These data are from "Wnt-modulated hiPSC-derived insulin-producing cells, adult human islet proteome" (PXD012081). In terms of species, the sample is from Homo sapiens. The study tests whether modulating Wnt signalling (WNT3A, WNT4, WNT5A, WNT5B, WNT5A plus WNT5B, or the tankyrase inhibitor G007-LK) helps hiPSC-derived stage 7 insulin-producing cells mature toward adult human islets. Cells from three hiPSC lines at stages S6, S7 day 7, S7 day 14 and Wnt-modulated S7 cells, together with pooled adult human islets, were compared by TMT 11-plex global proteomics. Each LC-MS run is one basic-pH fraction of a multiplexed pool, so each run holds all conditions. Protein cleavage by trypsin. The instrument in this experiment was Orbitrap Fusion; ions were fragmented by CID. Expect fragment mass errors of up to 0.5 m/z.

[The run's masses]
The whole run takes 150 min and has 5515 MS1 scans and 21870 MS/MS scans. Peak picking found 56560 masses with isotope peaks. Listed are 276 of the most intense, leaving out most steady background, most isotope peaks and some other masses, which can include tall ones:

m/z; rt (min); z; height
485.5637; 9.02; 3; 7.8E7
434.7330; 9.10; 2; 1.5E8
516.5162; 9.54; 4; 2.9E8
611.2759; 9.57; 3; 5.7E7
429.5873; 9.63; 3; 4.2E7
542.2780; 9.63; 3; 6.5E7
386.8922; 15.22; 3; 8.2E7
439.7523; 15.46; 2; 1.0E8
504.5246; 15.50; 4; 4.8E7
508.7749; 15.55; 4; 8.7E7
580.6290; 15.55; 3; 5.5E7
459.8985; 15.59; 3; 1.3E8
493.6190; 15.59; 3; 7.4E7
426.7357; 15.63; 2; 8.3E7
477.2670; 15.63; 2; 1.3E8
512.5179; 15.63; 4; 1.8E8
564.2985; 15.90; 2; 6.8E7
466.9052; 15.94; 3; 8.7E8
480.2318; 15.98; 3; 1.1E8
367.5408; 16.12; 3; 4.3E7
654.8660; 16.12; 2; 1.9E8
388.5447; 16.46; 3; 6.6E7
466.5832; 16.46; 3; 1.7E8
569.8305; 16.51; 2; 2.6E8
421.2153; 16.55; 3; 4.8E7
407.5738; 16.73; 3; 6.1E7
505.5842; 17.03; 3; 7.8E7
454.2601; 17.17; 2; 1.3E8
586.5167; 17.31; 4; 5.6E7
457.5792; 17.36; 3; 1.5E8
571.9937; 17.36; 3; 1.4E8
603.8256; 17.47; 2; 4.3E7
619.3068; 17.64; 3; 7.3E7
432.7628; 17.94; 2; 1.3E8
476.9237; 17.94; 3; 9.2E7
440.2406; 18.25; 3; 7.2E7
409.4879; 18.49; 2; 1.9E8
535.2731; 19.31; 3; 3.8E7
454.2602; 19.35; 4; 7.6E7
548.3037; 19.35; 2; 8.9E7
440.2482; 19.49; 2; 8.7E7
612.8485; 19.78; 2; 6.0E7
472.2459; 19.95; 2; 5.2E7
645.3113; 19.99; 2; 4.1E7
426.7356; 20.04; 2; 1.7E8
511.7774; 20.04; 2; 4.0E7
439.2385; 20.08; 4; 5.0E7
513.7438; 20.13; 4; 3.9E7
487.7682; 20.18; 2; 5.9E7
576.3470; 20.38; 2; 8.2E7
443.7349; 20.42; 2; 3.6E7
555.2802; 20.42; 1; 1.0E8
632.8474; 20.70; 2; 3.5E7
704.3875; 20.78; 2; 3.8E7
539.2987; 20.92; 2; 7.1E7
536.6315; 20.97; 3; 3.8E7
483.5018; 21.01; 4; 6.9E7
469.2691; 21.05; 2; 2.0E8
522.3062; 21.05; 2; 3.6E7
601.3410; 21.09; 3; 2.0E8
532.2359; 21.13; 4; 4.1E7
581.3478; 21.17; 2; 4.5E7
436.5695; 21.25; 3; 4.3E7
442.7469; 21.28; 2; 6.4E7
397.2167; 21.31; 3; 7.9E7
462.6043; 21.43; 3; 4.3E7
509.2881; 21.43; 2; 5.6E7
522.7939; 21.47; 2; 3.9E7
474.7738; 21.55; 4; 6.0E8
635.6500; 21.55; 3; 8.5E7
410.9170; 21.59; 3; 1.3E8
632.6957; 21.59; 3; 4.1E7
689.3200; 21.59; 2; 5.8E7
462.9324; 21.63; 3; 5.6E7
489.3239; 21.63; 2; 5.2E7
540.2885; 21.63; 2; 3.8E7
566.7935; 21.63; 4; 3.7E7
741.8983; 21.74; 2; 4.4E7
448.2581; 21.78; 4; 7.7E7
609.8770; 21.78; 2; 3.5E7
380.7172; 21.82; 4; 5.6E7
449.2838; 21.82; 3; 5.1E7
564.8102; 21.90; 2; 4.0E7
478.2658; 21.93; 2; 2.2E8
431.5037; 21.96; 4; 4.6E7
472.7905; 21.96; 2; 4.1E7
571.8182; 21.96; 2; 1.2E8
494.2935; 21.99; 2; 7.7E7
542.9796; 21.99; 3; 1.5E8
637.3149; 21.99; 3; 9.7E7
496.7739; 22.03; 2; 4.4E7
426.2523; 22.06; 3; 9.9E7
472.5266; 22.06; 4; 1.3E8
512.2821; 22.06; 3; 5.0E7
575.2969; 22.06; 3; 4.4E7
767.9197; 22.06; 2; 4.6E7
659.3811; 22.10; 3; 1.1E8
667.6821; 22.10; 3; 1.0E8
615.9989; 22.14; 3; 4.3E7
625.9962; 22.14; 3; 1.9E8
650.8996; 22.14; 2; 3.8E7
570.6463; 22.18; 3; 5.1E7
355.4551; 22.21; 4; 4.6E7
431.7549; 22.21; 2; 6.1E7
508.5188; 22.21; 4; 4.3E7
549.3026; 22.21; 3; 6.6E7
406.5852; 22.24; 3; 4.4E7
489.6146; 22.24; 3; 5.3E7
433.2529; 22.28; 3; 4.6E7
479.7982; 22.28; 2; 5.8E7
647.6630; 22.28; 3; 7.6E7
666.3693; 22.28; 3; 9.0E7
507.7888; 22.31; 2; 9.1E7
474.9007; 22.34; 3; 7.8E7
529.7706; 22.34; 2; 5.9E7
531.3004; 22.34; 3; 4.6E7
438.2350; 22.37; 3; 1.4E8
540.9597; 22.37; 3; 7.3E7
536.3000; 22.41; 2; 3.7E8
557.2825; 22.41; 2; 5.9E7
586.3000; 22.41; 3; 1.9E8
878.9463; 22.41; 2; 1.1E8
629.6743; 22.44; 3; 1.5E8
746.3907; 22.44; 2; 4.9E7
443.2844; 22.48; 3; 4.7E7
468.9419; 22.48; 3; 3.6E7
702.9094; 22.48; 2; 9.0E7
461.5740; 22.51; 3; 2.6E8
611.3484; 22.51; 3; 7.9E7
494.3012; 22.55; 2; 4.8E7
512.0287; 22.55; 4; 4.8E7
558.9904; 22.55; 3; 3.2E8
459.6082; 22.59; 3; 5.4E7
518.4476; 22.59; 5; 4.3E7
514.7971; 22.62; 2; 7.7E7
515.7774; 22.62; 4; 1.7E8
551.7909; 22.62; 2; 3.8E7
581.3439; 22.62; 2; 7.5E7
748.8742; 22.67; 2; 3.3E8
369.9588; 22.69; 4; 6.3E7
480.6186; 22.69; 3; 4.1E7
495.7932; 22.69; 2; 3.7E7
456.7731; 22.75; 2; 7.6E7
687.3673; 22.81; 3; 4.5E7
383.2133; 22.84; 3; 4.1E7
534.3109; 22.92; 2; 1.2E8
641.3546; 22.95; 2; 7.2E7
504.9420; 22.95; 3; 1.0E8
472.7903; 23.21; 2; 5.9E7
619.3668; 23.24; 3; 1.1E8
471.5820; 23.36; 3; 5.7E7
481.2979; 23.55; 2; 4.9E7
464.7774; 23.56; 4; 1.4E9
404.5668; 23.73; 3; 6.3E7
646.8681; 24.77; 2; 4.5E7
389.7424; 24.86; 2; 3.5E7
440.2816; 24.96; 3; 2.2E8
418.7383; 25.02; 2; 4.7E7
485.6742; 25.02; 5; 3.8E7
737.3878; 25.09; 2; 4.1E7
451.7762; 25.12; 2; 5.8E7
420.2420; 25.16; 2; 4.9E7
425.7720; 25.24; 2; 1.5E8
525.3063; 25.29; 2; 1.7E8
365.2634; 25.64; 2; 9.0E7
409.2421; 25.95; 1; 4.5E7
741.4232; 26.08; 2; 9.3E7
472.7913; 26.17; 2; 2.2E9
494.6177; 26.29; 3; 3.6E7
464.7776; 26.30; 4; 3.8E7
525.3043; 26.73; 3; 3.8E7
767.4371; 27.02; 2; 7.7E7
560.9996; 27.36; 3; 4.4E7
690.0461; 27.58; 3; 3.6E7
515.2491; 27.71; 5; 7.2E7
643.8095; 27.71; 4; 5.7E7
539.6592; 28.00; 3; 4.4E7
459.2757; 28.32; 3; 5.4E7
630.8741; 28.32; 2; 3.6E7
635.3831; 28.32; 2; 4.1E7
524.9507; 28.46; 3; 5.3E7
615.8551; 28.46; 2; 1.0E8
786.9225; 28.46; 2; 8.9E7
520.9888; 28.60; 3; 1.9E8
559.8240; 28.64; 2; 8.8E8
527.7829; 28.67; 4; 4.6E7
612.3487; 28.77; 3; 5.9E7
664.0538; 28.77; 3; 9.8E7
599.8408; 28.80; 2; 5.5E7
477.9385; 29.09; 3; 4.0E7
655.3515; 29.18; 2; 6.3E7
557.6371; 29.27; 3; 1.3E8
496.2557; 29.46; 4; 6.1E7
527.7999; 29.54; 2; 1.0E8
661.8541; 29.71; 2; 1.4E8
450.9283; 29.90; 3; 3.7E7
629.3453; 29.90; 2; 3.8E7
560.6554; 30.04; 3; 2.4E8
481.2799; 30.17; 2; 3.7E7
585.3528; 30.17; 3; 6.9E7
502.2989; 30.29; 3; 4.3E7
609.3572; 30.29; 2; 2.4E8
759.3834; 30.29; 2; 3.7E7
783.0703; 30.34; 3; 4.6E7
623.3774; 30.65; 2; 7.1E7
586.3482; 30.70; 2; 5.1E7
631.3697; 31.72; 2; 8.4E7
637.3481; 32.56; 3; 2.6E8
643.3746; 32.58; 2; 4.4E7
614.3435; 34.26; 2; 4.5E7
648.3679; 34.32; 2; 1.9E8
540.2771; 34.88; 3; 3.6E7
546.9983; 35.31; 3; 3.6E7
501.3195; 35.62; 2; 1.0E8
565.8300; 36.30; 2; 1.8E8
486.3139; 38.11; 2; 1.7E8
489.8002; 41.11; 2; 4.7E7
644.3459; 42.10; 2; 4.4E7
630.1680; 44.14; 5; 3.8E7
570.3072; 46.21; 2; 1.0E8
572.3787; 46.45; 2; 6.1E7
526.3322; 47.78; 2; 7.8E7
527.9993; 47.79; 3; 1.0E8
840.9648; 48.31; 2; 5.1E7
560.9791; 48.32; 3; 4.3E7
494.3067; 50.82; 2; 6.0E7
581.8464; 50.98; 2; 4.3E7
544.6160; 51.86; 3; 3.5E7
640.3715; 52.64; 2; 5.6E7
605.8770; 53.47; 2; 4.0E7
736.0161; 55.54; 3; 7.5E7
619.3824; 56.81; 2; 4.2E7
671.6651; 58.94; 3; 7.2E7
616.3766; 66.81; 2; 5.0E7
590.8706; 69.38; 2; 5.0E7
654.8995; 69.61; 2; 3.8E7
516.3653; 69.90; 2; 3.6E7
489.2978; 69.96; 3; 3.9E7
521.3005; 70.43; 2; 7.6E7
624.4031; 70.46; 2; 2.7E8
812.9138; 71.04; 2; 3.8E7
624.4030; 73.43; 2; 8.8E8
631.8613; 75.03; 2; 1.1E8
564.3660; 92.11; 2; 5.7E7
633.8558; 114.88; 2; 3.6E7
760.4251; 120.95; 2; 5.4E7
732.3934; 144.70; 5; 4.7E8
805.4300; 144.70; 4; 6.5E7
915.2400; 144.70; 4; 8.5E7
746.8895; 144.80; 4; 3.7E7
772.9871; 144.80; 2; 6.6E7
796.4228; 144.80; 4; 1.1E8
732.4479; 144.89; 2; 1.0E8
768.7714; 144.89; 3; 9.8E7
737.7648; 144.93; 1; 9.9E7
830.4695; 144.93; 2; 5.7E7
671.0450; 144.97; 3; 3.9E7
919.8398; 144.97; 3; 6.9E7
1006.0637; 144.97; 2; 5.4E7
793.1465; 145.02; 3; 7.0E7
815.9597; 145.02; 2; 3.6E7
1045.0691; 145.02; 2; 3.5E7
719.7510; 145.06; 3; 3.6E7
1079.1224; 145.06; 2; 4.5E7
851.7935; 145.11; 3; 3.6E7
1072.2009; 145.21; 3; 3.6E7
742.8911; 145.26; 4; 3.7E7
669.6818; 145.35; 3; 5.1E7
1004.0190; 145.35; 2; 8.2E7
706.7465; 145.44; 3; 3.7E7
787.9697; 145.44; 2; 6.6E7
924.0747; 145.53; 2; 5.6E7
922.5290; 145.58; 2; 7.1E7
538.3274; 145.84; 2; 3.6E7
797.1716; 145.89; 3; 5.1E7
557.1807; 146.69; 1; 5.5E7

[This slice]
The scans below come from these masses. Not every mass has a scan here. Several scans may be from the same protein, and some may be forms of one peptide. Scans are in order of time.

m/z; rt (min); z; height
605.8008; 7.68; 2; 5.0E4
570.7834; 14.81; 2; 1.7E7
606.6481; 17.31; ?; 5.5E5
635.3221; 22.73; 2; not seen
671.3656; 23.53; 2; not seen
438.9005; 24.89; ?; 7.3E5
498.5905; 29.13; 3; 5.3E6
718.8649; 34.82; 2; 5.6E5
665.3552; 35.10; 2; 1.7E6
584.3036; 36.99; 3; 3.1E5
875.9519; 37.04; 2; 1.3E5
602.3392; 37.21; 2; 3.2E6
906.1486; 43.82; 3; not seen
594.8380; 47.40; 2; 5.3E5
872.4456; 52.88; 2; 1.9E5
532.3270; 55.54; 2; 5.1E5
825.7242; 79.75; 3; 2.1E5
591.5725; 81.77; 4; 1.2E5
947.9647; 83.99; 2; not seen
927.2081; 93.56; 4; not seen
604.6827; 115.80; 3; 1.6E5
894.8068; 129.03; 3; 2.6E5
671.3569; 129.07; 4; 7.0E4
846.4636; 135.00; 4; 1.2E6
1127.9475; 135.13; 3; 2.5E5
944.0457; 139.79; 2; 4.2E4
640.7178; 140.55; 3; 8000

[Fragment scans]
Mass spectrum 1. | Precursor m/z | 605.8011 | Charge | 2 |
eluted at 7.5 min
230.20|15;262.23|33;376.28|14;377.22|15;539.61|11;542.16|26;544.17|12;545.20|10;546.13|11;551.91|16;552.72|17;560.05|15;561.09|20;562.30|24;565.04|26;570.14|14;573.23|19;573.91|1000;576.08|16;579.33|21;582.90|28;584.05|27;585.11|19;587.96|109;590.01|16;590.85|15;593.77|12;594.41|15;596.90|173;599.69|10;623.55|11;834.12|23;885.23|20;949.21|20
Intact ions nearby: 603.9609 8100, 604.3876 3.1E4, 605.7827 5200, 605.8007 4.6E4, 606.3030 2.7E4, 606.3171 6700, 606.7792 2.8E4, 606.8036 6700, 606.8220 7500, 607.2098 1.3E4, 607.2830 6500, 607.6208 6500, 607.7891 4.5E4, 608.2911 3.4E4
ID: [+229.1629]-M[+15.9949]PSASTESR, 90%
Ions assigned: y(2) 262.23 | y(5)-17 562.30 | y(5) 579.33 | precursor-18^2 596.90 | y(8) 834.12

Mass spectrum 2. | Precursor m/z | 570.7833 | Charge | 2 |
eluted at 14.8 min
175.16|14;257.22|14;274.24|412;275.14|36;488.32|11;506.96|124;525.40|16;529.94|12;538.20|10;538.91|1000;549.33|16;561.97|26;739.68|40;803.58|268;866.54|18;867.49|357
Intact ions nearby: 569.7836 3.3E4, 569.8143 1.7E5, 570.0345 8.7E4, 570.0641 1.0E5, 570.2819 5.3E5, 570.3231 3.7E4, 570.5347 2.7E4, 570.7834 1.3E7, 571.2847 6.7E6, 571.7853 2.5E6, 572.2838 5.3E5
ID: [+229.1629]-M[+15.9949]M[+15.9949]EVDVR, 99%
Ions assigned: y(1) 175.16 | y(2) 274.24 | precursor-18^2 561.97 | b(5) 867.49

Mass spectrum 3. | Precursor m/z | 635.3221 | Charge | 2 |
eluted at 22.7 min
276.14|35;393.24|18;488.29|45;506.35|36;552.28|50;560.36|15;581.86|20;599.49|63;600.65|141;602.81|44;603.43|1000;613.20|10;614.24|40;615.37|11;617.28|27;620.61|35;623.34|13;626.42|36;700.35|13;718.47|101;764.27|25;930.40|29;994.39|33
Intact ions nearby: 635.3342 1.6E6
ID: [+229.1629]-YIPDM[+15.9949]ETR, 98%
Ions assigned: y(2) 276.14 | b(1) 393.24 | b(2)-18 488.29 | b(2) 506.35 | y(4) 552.28 | b(3) 603.43 | precursor-18^2 626.42 | b(4) 718.47 | y(6) 764.27 | b(6) 994.39

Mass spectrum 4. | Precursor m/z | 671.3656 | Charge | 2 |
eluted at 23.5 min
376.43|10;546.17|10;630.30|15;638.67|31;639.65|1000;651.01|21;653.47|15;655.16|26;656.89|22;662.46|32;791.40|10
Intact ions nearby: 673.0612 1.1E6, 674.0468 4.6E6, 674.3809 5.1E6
ID: [+229.1629]-GASSTWM[+15.9949]K[+229.1629], 60%
Ions assigned: precursor-18^2 662.46

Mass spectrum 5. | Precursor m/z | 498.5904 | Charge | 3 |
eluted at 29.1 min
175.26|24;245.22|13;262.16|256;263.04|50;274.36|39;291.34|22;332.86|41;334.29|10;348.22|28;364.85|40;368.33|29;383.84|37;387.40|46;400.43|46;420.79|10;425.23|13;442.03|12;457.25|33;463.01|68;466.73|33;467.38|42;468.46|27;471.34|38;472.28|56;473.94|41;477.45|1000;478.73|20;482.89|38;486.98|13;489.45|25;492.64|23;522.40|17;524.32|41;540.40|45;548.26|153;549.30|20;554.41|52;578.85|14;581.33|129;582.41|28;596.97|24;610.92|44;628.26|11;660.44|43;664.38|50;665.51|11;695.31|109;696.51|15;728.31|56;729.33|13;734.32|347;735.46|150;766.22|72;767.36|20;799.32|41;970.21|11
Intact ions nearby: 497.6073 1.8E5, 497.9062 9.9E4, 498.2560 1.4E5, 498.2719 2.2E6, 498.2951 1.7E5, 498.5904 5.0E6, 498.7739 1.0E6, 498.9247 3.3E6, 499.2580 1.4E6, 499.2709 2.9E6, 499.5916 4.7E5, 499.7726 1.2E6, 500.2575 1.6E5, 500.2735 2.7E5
ID: [+229.1629]-SC[+57.0215]AFAM[+15.9949]GHLVR, 99%
Ions assigned: y(1) 175.26 | y(2) 274.36 | y(5)^2 291.34 | y(6)^2 364.85 | b(5)^2 383.84 | y(3) 387.40 | y(7)^2 400.43 | b(6)^2 457.25 | y(8)^2 473.94 | b(2) 477.45 | y(4) 524.32 | b(3) 548.26 | b(3) M+1 549.30 | b(8)^2 554.41 | y(5) 581.33 | y(5) M+1 582.41 | b(9)^2 610.92 | b(10)^2 660.44 | b(4) 695.31 | b(4) M+1 696.51 | y(6) 728.31 | y(6) M+1 729.33 | b(5) 766.22 | b(5) M+1 767.36 | y(7) 799.32

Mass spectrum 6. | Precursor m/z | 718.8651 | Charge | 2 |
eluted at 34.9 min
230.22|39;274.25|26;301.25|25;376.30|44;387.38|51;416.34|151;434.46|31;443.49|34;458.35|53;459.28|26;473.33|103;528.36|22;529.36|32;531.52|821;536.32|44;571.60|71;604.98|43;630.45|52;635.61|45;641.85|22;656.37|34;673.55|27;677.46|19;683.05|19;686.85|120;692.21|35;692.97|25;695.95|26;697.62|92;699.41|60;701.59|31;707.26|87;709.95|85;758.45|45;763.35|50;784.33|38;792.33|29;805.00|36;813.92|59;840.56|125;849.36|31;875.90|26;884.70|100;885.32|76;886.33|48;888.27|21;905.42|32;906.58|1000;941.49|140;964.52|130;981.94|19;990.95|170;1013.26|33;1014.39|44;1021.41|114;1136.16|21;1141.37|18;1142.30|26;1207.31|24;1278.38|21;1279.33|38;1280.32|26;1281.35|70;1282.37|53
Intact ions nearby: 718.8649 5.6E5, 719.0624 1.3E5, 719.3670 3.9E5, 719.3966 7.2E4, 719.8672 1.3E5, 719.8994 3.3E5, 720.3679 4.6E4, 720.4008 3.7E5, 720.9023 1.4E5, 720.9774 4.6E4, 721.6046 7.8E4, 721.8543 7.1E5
ID: [+229.1629]-ADDPSWC[+57.0215]K[+229.1629], 95%
Ions assigned: b(1) 301.25 | y(1) 376.30 | b(2) 416.34 | b(3) 531.52 | y(2) 536.32 | b(5)-18 697.62 | precursor-18^2 709.95 | y(5) 906.58 | y(6) 1021.41

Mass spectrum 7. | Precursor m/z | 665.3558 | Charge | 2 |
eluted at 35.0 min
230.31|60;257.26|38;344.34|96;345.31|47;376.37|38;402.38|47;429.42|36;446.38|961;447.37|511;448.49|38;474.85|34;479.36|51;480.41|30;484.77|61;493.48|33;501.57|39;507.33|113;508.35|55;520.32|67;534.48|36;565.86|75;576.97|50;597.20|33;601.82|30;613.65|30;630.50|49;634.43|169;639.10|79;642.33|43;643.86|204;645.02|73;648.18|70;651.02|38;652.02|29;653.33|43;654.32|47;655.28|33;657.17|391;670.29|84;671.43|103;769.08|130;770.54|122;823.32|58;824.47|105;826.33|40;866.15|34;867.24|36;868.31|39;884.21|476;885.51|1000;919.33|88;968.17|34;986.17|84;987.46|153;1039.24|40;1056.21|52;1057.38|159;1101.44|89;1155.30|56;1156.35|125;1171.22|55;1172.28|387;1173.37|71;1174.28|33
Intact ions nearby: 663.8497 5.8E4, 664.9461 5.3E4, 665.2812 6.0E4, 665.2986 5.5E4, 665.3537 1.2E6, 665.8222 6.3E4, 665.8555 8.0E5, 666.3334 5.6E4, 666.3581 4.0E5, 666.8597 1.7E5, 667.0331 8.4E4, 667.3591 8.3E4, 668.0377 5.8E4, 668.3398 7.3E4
ID: [+229.1629]-NYYVDTAVR, 99%
Ions assigned: b(1) 344.34 | y(4) 446.38 | a(2) 479.36 | b(2) 507.33 | b(3)-17 653.33 | precursor-17^2 657.17 | b(3) 670.29 | y(7) 823.32 | b(5) 884.21 | y(8) 986.17

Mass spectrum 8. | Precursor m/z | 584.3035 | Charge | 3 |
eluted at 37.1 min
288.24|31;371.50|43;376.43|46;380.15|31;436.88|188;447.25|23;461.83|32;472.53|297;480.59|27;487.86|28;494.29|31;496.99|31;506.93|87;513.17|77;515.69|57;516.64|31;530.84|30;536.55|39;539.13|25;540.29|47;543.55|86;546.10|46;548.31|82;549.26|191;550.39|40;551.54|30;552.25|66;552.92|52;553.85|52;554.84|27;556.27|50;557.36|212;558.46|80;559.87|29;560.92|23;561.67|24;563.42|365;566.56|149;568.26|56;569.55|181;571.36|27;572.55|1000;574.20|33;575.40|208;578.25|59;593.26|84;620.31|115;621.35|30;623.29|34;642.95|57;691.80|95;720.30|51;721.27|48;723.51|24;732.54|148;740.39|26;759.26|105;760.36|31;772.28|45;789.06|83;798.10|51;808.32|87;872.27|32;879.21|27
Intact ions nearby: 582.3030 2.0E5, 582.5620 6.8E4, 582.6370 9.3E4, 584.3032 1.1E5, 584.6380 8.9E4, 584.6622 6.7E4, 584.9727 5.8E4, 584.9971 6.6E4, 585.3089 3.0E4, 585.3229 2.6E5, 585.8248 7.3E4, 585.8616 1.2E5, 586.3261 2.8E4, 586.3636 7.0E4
ID: [+229.1629]-AQNSELASTANM[+15.9949]LR, 90%
Ions assigned: y(2) 288.24 | b(6)^2 436.88 | b(7)^2 472.53 | b(8)-18^2 506.93 | y(4) 549.26 | y(4) M+1 550.39 | b(9)-18^2 557.36 | b(9)^2 566.56 | y(5) 620.31 | y(5) M+1 621.35 | b(12)^2 732.54 | b(5) 759.26 | b(5) M+1 760.36 | b(13)^2 789.06 | y(7) 808.32

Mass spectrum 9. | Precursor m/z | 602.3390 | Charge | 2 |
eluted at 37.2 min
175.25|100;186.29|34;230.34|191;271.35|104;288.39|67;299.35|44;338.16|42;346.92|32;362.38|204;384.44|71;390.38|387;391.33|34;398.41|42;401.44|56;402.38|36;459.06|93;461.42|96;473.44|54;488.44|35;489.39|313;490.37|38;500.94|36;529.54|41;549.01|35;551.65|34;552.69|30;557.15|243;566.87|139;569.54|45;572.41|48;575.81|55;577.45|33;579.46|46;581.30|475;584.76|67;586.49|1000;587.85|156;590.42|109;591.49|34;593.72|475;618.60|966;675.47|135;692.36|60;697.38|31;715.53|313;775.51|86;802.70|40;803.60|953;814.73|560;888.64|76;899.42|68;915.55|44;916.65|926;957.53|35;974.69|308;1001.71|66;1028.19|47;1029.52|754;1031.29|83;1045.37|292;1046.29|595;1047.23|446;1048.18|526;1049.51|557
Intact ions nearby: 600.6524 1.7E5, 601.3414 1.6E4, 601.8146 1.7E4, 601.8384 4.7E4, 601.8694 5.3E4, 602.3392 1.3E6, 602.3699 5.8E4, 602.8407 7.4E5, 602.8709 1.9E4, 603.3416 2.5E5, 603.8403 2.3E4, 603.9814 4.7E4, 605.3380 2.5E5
ID: [+229.1629]-C[+57.0215]VEGQLLR, 99%
Ions assigned: y(1) 175.25 | y(2)-17 271.35 | y(2) 288.39 | a(1) 362.38 | y(3)-17 384.44 | b(1) 390.38 | b(1) M+1 391.33 | y(3) 401.44 | a(2) 461.42 | b(2) 489.39 | b(2) M+1 490.37 | y(4) 529.54 | y(5)-17 569.54 | y(5) 586.49 | a(3) 590.42 | precursor-18^2 593.72 | b(3) 618.60 | b(4) 675.47 | y(6) 715.53 | a(5) 775.51 | b(5) 803.60 | y(7) 814.73 | a(6) 888.64 | b(6) 916.65 | a(7) 1001.71

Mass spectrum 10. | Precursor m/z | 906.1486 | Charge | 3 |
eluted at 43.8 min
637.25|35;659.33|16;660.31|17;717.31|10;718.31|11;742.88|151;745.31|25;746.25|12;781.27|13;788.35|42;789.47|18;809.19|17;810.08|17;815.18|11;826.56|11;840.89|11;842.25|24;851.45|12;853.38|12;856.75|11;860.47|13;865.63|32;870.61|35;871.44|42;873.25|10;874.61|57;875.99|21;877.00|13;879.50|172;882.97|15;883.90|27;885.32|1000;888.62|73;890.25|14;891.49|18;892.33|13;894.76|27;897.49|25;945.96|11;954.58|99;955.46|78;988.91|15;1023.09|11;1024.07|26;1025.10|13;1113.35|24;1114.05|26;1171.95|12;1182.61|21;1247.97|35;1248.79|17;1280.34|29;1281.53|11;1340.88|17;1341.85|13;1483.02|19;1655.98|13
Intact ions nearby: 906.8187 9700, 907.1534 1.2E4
ID: unassigned

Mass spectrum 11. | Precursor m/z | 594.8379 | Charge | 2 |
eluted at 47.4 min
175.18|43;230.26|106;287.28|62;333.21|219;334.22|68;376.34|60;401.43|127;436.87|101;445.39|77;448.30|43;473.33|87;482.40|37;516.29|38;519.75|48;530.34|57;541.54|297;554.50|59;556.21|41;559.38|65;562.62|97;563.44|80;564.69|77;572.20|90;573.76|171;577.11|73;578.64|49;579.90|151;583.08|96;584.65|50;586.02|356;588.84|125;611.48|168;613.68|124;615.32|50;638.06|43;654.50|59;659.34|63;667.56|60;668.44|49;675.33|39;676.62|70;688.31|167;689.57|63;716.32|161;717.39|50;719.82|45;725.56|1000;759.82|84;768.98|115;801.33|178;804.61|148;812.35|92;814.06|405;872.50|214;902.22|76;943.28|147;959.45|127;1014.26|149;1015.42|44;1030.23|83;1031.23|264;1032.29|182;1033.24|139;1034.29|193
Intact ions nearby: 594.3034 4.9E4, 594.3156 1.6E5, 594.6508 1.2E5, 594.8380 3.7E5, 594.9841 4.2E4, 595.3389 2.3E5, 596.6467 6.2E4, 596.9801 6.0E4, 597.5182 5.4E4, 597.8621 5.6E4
ID: [+229.1629]-GWGSALAAAR, 99%
Ions assigned: y(1) 175.18 | a(2) 445.39 | b(2) 473.33 | b(3) 530.34 | y(6) 572.20 | precursor-18^2 586.02 | y(7) 659.34 | b(5) 688.31 | y(8) 716.32 | y(8) M+1 717.39 | b(6) 801.33 | b(7) 872.50 | b(8) 943.28

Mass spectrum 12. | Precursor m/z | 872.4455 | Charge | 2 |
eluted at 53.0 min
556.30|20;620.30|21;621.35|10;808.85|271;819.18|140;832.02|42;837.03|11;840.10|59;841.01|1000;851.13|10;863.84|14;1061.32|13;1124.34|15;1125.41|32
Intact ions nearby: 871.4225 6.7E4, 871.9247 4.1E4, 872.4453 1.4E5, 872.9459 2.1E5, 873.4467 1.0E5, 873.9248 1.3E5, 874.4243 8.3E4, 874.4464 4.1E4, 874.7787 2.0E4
ID: [+229.1629]-QM[+15.9949]DSNWTLM[+15.9949]K[+229.1629], 60%
Ions assigned: b(3) 620.30 | b(3) M+1 621.35

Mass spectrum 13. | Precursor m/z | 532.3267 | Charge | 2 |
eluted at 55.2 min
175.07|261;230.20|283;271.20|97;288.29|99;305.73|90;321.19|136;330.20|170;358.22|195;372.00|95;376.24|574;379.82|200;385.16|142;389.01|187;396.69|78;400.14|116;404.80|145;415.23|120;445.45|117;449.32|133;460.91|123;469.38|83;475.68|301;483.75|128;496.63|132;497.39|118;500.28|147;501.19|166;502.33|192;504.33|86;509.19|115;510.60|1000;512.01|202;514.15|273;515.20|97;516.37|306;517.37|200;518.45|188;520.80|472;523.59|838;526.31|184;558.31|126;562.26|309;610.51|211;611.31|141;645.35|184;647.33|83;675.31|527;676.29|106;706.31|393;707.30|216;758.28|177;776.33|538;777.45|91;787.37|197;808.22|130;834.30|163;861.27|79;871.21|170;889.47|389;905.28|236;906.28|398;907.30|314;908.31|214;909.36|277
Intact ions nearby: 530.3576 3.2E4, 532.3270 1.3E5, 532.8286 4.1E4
ID: [+229.1629]-QGFITLR, 99%
Ions assigned: y(1) 175.07 | a(1) 330.20 | b(1) 358.22 | b(2) 415.23 | y(4) 502.33 | precursor-18^2 523.59 | b(3) 562.26 | b(4) 675.31 | b(4) M+1 676.29 | y(6) 706.31 | y(6) M+1 707.30 | b(5)-18 758.28 | b(5) 776.33 | b(5) M+1 777.45 | b(6) 889.47

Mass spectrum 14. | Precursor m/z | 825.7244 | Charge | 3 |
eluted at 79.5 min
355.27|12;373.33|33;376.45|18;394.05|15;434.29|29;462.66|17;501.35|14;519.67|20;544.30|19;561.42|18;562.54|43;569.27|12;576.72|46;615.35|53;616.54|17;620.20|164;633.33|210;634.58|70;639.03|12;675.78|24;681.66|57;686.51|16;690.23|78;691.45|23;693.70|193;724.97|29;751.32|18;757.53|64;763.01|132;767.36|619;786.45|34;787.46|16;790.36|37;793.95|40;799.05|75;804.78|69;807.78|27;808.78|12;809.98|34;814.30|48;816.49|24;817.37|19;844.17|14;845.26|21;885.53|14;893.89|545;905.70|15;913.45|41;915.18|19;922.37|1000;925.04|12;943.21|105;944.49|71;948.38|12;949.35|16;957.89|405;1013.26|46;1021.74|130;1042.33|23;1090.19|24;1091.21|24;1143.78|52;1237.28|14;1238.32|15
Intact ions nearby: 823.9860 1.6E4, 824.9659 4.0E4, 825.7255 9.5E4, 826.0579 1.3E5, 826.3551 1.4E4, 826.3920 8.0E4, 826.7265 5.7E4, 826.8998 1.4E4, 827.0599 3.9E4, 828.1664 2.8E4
ID: [+42.0106]-M[+15.9949]DEQAGPGVFFSNNHPGAGGAK[+229.1629], 99%
Ions assigned: b(3) 434.29 | y(11)^2 620.20 | b(5) 633.33 | b(6) 690.23 | y(12)^2 693.70 | y(21)^3 763.01 | y(13)^2 767.36 | y(7) 786.45 | b(16)^2 or y(16)^2 893.89 | b(17)^2 or y(17)^2 922.37 | b(9) 943.21 | b(18)^2 or y(18)^2 957.89 | y(19)^2 1021.74 | y(21)^2 1143.78

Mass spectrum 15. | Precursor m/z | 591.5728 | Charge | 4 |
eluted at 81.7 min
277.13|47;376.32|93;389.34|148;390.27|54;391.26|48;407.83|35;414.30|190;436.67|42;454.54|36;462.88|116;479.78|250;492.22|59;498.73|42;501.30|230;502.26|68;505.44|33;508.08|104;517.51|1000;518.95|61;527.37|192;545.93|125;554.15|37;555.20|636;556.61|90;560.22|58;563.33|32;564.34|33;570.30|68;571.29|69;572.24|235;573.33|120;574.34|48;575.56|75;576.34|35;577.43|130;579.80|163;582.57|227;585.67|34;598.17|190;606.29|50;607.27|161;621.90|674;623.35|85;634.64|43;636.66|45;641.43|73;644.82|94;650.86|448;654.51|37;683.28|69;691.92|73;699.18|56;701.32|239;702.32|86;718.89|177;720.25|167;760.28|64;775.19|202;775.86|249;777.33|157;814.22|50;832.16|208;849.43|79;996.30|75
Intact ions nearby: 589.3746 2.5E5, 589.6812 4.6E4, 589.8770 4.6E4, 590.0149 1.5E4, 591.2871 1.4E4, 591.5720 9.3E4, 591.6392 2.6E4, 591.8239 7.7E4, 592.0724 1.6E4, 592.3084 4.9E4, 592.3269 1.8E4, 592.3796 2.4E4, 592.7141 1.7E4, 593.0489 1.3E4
ID: [+229.1629]-REPYGHLGPAELLEASPAAR, 99%
Ions assigned: y(4) 414.30 | b(11)^3 479.78 | y(5) 501.30 | y(5) M+1 502.26 | b(12)^3 517.51 | y(11)^2 564.34 | y(6) 572.24 | y(6) M+1 573.33 | b(14)^3 598.17 | b(15)^3 621.90 | y(13)^2 641.43 | b(16)^3 650.86 | y(7) 701.32 | y(7) M+1 702.32 | b(11)^2 718.89 | b(12)^2 775.86 | b(13)^2 832.16

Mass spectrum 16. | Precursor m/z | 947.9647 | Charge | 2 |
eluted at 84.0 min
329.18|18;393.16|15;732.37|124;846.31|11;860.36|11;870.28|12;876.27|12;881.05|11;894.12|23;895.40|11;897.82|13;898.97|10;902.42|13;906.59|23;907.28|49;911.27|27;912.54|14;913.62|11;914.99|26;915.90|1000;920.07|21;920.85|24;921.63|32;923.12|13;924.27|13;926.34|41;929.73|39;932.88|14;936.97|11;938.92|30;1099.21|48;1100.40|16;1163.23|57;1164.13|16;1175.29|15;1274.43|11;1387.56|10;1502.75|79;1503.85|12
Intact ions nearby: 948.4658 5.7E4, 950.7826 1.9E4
ID: [+229.1629]-C[+57.0215]NLDGSGLEVIDAM[+15.9949]R, 90%
Ions assigned: y(3) 393.16 | b(4) 732.37 | precursor-18^2 938.92 | b(12) 1502.75 | b(12) M+1 1503.85

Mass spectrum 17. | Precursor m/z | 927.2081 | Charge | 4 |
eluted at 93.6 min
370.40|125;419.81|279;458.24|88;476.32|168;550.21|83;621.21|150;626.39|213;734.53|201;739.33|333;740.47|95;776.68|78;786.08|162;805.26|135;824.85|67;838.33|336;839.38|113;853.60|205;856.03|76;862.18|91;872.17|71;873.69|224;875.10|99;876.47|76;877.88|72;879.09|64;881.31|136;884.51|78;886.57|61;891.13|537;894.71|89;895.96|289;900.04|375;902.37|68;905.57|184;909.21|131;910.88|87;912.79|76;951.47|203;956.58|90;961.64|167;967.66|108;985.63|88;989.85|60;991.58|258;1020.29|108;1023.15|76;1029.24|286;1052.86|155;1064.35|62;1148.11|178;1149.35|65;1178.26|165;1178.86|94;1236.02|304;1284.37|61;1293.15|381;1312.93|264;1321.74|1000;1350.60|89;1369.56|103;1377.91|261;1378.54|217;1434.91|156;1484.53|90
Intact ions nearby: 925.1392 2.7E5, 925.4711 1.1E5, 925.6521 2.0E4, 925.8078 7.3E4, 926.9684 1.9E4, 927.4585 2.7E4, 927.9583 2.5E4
ID: [+229.1629]-NNPAIVIIGNN[+0.9840]GQIHYDHQNDGASQALASC[+57.0215]QR, 70% / [+229.1629]-NNPAIVIIGNNGQIHYDHQN[+0.9840]DGASQALASC[+57.0215]QR, 5% / [+229.1629]-NNPAIVIIGN[+0.9840]NGQIHYDHQNDGASQALASC[+57.0215]QR, 5%
Ions assigned, taking the likeliest candidate: b(5)^2 370.40 | b(2) 458.24 | y(4) 550.21 | y(5) 621.21 | b(4) 626.39 | y(6) or b(18)^3 734.53 | b(5) 739.33 | b(5) M+1 740.47 | y(21)^3 786.08 | y(7) 805.26 | b(6) 838.33 | b(6) M+1 839.38 | b(21)^3 853.60 | b(7) 951.47 | y(27)^3 989.85 | b(26)^3 991.58 | y(18)^2 or b(27)^3 1029.24 | y(21)^2 1178.86 | y(22)^2 1236.02 | y(23)^2 1293.15 | y(24)^2 1321.74 | b(11) 1350.60 | y(26)^2 1434.91 | y(27)^2 1484.53

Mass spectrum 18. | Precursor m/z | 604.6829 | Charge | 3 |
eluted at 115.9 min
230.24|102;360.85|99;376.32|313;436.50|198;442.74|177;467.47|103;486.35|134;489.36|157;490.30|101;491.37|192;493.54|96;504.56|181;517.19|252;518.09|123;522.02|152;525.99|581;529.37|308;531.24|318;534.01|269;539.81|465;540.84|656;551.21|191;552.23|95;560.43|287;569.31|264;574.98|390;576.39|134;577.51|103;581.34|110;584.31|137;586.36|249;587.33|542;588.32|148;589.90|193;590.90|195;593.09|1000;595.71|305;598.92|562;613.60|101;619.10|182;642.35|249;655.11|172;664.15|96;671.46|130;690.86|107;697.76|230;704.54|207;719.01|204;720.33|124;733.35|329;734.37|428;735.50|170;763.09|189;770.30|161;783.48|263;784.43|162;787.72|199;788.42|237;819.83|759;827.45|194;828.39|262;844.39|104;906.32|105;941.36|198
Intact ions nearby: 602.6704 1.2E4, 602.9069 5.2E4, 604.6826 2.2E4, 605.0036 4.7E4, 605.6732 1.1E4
ID: [+229.1629]-LGELQGNHFTVVLR, 99%
Ions assigned: y(7)^2 436.50 | y(4) 486.35 | y(8)^2 493.54 | y(9)^2 522.02 | b(3) 529.37 | b(8)^2 539.81 | y(5)-18 569.31 | y(5) 587.33 | y(5) M+1 588.32 | precursor-18^3 598.92 | b(9)^2 613.60 | b(4) or y(11)^2 642.35 | b(10)^2 664.15 | y(6) 734.37 | b(12)^2 763.09 | b(5) 770.30 | b(13)^2 819.83 | b(6) 827.45 | b(7) 941.36

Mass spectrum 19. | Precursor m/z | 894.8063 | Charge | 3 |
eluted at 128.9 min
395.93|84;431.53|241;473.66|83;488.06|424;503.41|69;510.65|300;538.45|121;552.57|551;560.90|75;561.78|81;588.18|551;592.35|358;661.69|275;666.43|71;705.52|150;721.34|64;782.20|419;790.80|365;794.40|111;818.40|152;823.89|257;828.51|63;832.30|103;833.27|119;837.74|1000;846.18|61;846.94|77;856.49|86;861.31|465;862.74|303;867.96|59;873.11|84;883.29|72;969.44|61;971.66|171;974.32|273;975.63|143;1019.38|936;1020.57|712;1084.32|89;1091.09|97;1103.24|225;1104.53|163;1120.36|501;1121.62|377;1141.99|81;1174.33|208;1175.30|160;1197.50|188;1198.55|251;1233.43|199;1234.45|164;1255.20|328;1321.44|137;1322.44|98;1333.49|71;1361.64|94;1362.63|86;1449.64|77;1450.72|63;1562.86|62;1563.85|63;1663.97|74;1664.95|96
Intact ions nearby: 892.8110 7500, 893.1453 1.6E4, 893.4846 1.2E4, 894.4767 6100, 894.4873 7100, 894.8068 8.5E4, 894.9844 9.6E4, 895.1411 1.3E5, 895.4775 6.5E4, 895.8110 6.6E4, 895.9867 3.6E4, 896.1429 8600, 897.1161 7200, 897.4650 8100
ID: [+229.1629]-ASDSAEAIEAFQLTPQQQHLIR, 99%
Ions assigned: y(9)^2 560.90 | b(11)^2 661.69 | y(5) 666.43 | b(13)^2 782.20 | y(13)^2 790.80 | y(6) 794.40 | b(14)^2 832.30 | a(7) 833.27 | b(7) 861.31 | b(8) 974.32 | y(8) 1019.38 | y(8) M+1 1020.57 | b(9) 1103.24 | y(9) 1120.36 | b(19)^2 1141.99 | b(10) 1174.33 | b(10) M+1 1175.30 | b(20)^2 1198.55 | y(10) 1233.43 | y(10) M+1 1234.45 | b(11) 1321.44 | b(11) M+1 1322.44 | y(11) 1361.64 | y(11) M+1 1362.63 | b(12) 1449.64 | b(12) M+1 1450.72

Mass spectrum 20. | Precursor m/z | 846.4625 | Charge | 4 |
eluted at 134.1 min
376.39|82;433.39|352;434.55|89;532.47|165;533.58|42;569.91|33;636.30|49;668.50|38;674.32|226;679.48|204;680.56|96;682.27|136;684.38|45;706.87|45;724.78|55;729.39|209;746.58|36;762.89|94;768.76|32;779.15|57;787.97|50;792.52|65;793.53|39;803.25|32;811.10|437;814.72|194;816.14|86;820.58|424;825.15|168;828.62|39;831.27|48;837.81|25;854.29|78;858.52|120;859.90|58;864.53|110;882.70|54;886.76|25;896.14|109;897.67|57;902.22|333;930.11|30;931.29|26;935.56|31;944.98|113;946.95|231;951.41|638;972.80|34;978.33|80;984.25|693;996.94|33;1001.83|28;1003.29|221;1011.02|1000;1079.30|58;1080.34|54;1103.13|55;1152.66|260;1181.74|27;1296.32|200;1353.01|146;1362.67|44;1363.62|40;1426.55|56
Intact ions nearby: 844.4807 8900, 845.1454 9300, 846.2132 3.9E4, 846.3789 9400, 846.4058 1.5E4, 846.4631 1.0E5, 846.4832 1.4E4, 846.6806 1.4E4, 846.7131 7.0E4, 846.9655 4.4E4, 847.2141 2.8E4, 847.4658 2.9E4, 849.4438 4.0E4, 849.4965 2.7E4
ID: unassigned

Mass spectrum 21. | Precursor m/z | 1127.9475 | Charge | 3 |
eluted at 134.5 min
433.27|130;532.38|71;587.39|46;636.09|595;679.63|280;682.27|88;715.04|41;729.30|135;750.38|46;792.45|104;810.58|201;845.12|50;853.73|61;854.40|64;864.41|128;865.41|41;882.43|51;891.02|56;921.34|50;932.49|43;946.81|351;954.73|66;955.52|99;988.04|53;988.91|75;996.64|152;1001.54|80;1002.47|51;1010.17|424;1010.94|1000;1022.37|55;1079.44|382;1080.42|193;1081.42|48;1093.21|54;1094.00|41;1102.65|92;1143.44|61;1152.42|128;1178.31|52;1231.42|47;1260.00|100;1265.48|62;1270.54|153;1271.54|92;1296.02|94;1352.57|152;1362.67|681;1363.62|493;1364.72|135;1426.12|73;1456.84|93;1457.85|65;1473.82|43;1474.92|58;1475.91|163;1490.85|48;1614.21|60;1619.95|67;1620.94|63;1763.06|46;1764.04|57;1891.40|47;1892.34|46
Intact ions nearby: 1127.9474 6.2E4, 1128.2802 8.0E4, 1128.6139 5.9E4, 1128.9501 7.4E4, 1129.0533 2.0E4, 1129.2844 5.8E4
ID: [+229.1629]-K[+229.1629]YGGPPPDSVYSGQQPSVGTEIFVGK[+229.1629], 99%
Ions assigned: y(2) 433.27 | y(3) 532.38 | b(1) 587.39 | b(8)^2 636.09 | b(9)^2 or y(4) 679.63 | y(11)^2 682.27 | b(10)^2 729.30 | b(2) 750.38 | y(5) 792.45 | b(4) 864.41 | b(4) M+1 865.41 | y(6) 921.34 | b(14)^2 946.81 | b(15)-18^2 1001.54 | b(15)^2 1010.94 | y(7) 1022.37 | y(8) 1079.44 | y(8) M+1 1080.42 | b(17)^2 1102.65 | b(18)^2 1152.42 | y(22)^2 1260.00 | y(10) 1265.48 | b(8) 1270.54 | b(8) M+1 1271.54 | b(21)^2 1296.02 | b(22)^2 1352.57 | y(11) 1362.67 | y(11) M+1 1363.62 | b(10) 1456.84 | b(10) M+1 1457.85 | y(12)-17 1473.82 | y(12) 1490.85 | b(11) 1619.95 | b(11) M+1 1620.94 | y(15) 1763.06 | b(13) 1764.04

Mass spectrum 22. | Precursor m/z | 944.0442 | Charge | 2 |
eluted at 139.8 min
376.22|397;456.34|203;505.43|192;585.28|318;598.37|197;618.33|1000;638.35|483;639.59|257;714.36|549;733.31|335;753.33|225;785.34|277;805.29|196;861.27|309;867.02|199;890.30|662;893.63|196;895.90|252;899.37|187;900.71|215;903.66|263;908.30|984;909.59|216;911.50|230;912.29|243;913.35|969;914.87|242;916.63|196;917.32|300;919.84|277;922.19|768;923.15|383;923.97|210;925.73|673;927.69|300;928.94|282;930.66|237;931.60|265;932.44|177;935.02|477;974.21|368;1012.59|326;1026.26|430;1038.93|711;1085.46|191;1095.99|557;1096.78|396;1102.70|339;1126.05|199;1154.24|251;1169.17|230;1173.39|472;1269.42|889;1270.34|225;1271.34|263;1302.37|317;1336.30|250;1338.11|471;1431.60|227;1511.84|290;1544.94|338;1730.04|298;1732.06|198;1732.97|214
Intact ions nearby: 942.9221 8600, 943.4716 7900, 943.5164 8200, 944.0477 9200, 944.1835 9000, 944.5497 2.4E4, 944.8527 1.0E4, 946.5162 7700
ID: [+229.1629]-LLEEAQLQDLEK[+229.1629], 99%
Ions assigned: y(1) 376.22 | b(2) 456.34 | y(2) 505.43 | b(3) 585.28 | y(3) 618.33 | b(4) 714.36 | y(4) 733.31 | b(5) 785.34 | y(5) 861.27 | b(6) 913.35 | precursor-18^2 935.02 | y(6) 974.21 | b(7) 1026.26 | y(7)-17 1085.46 | y(7) 1102.70 | y(8) 1173.39 | b(9) 1269.42 | b(9) M+1 1270.34 | y(9) 1302.37 | y(10) 1431.60 | b(11) 1511.84 | y(11) 1544.94

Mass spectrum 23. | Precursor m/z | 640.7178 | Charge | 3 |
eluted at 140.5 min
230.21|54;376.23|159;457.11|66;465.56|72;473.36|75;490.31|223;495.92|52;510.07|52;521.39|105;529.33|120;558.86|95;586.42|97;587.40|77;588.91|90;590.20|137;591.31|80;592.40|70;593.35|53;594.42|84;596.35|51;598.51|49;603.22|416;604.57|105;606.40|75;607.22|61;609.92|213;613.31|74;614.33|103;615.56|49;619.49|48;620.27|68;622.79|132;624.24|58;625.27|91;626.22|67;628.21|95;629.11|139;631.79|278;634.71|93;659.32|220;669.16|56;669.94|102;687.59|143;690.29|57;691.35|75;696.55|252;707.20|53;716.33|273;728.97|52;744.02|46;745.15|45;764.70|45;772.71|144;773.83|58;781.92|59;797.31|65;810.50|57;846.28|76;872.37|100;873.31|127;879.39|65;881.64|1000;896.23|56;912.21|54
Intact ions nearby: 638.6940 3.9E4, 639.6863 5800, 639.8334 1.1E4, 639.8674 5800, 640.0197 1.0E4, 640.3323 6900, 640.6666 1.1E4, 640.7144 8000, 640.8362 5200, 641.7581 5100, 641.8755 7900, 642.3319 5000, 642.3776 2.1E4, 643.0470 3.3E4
ID: [+229.1629]-ALDREVQYLLNK[+229.1629], 99%
Ions assigned: y(1) 376.23 | y(2) 490.31 | b(7)^2 521.39 | b(3) 529.33 | y(3)-17 586.42 | y(3) 603.22 | precursor-18^3 634.71 | b(9)^2 659.32 | y(9)-18^2 687.59 | y(9)^2 696.55 | y(4) or b(10)^2 716.33 | y(11)^2 810.50 | y(5) 879.39

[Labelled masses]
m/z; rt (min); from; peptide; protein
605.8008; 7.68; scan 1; [+229.1629]-M[+15.9949]PSASTESR; UHRF2
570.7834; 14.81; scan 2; [+229.1629]-M[+15.9949]M[+15.9949]EVDVR; SGPL1
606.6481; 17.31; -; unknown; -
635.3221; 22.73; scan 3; [+229.1629]-YIPDM[+15.9949]ETR; EIF2AK3
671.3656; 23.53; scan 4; [+229.1629]-GASSTWM[+15.9949]K[+229.1629] (uncertain); CEBPZ, if the peptide is right
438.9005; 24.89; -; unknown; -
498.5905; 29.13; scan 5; [+229.1629]-SC[+57.0215]AFAM[+15.9949]GHLVR; ECPAS
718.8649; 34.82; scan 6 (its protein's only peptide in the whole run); [+229.1629]-ADDPSWC[+57.0215]K[+229.1629]; SOX4 (rests on one peptide)
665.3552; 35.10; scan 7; [+229.1629]-NYYVDTAVR; RPS3
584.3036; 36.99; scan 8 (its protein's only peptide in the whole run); [+229.1629]-AQNSELASTANM[+15.9949]LR; JUN (rests on one peptide)
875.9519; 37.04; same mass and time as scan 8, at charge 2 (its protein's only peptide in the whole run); [+229.1629]-AQNSELASTANM[+15.9949]LR; JUN (rests on one peptide)
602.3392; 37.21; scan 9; [+229.1629]-C[+57.0215]VEGQLLR; PUS7
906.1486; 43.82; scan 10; unknown; -
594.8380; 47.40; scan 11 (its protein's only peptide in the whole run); [+229.1629]-GWGSALAAAR; CERS1 (rests on one peptide)
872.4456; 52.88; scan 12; [+229.1629]-QM[+15.9949]DSNWTLM[+15.9949]K[+229.1629] (uncertain); XPNPEP1, if the peptide is right
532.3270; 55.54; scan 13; [+229.1629]-QGFITLR; MDN1
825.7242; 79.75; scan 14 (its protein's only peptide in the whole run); [+42.0106]-M[+15.9949]DEQAGPGVFFSNNHPGAGGAK[+229.1629]; STRN (rests on one peptide)
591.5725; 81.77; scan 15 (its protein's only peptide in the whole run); [+229.1629]-REPYGHLGPAELLEASPAAR; RIOX1 (rests on one peptide)
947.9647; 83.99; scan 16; [+229.1629]-C[+57.0215]NLDGSGLEVIDAM[+15.9949]R; LRP1
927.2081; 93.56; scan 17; [+229.1629]-NNPAIVIIGNN[+0.9840]GQIHYDHQNDGASQALASC[+57.0215]QR (site uncertain); LMAN1
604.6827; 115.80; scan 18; [+229.1629]-LGELQGNHFTVVLR; PUS7
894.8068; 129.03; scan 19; [+229.1629]-ASDSAEAIEAFQLTPQQQHLIR; UHRF2
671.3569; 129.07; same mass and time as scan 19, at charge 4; [+229.1629]-ASDSAEAIEAFQLTPQQQHLIR; UHRF2
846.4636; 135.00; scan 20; unknown; -
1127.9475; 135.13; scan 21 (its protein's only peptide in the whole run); [+229.1629]-K[+229.1629]YGGPPPDSVYSGQQPSVGTEIFVGK[+229.1629]; SYNCRIP (rests on one peptide)
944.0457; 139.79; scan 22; [+229.1629]-LLEEAQLQDLEK[+229.1629]; MDN1
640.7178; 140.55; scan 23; [+229.1629]-ALDREVQYLLNK[+229.1629]; HYOU1

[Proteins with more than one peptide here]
- Scans 1 and 19: 2 peptides of E3 ubiquitin-protein ligase UHRF2 (UHRF2, Q96PU4). These scans cover residues 415-423 and 680-701 of its 802 residues.
- Scans 9 and 18: 2 peptides of Pseudouridylate synthase 7 homolog (PUS7, Q96PZ0). These scans cover residues 337-350 and 443-450 of its 661 residues.
- Scans 13 and 22: 2 peptides of Midasin (MDN1, Q9NU22). These scans cover residues 222-233 and 1267-1273 of its 5596 residues.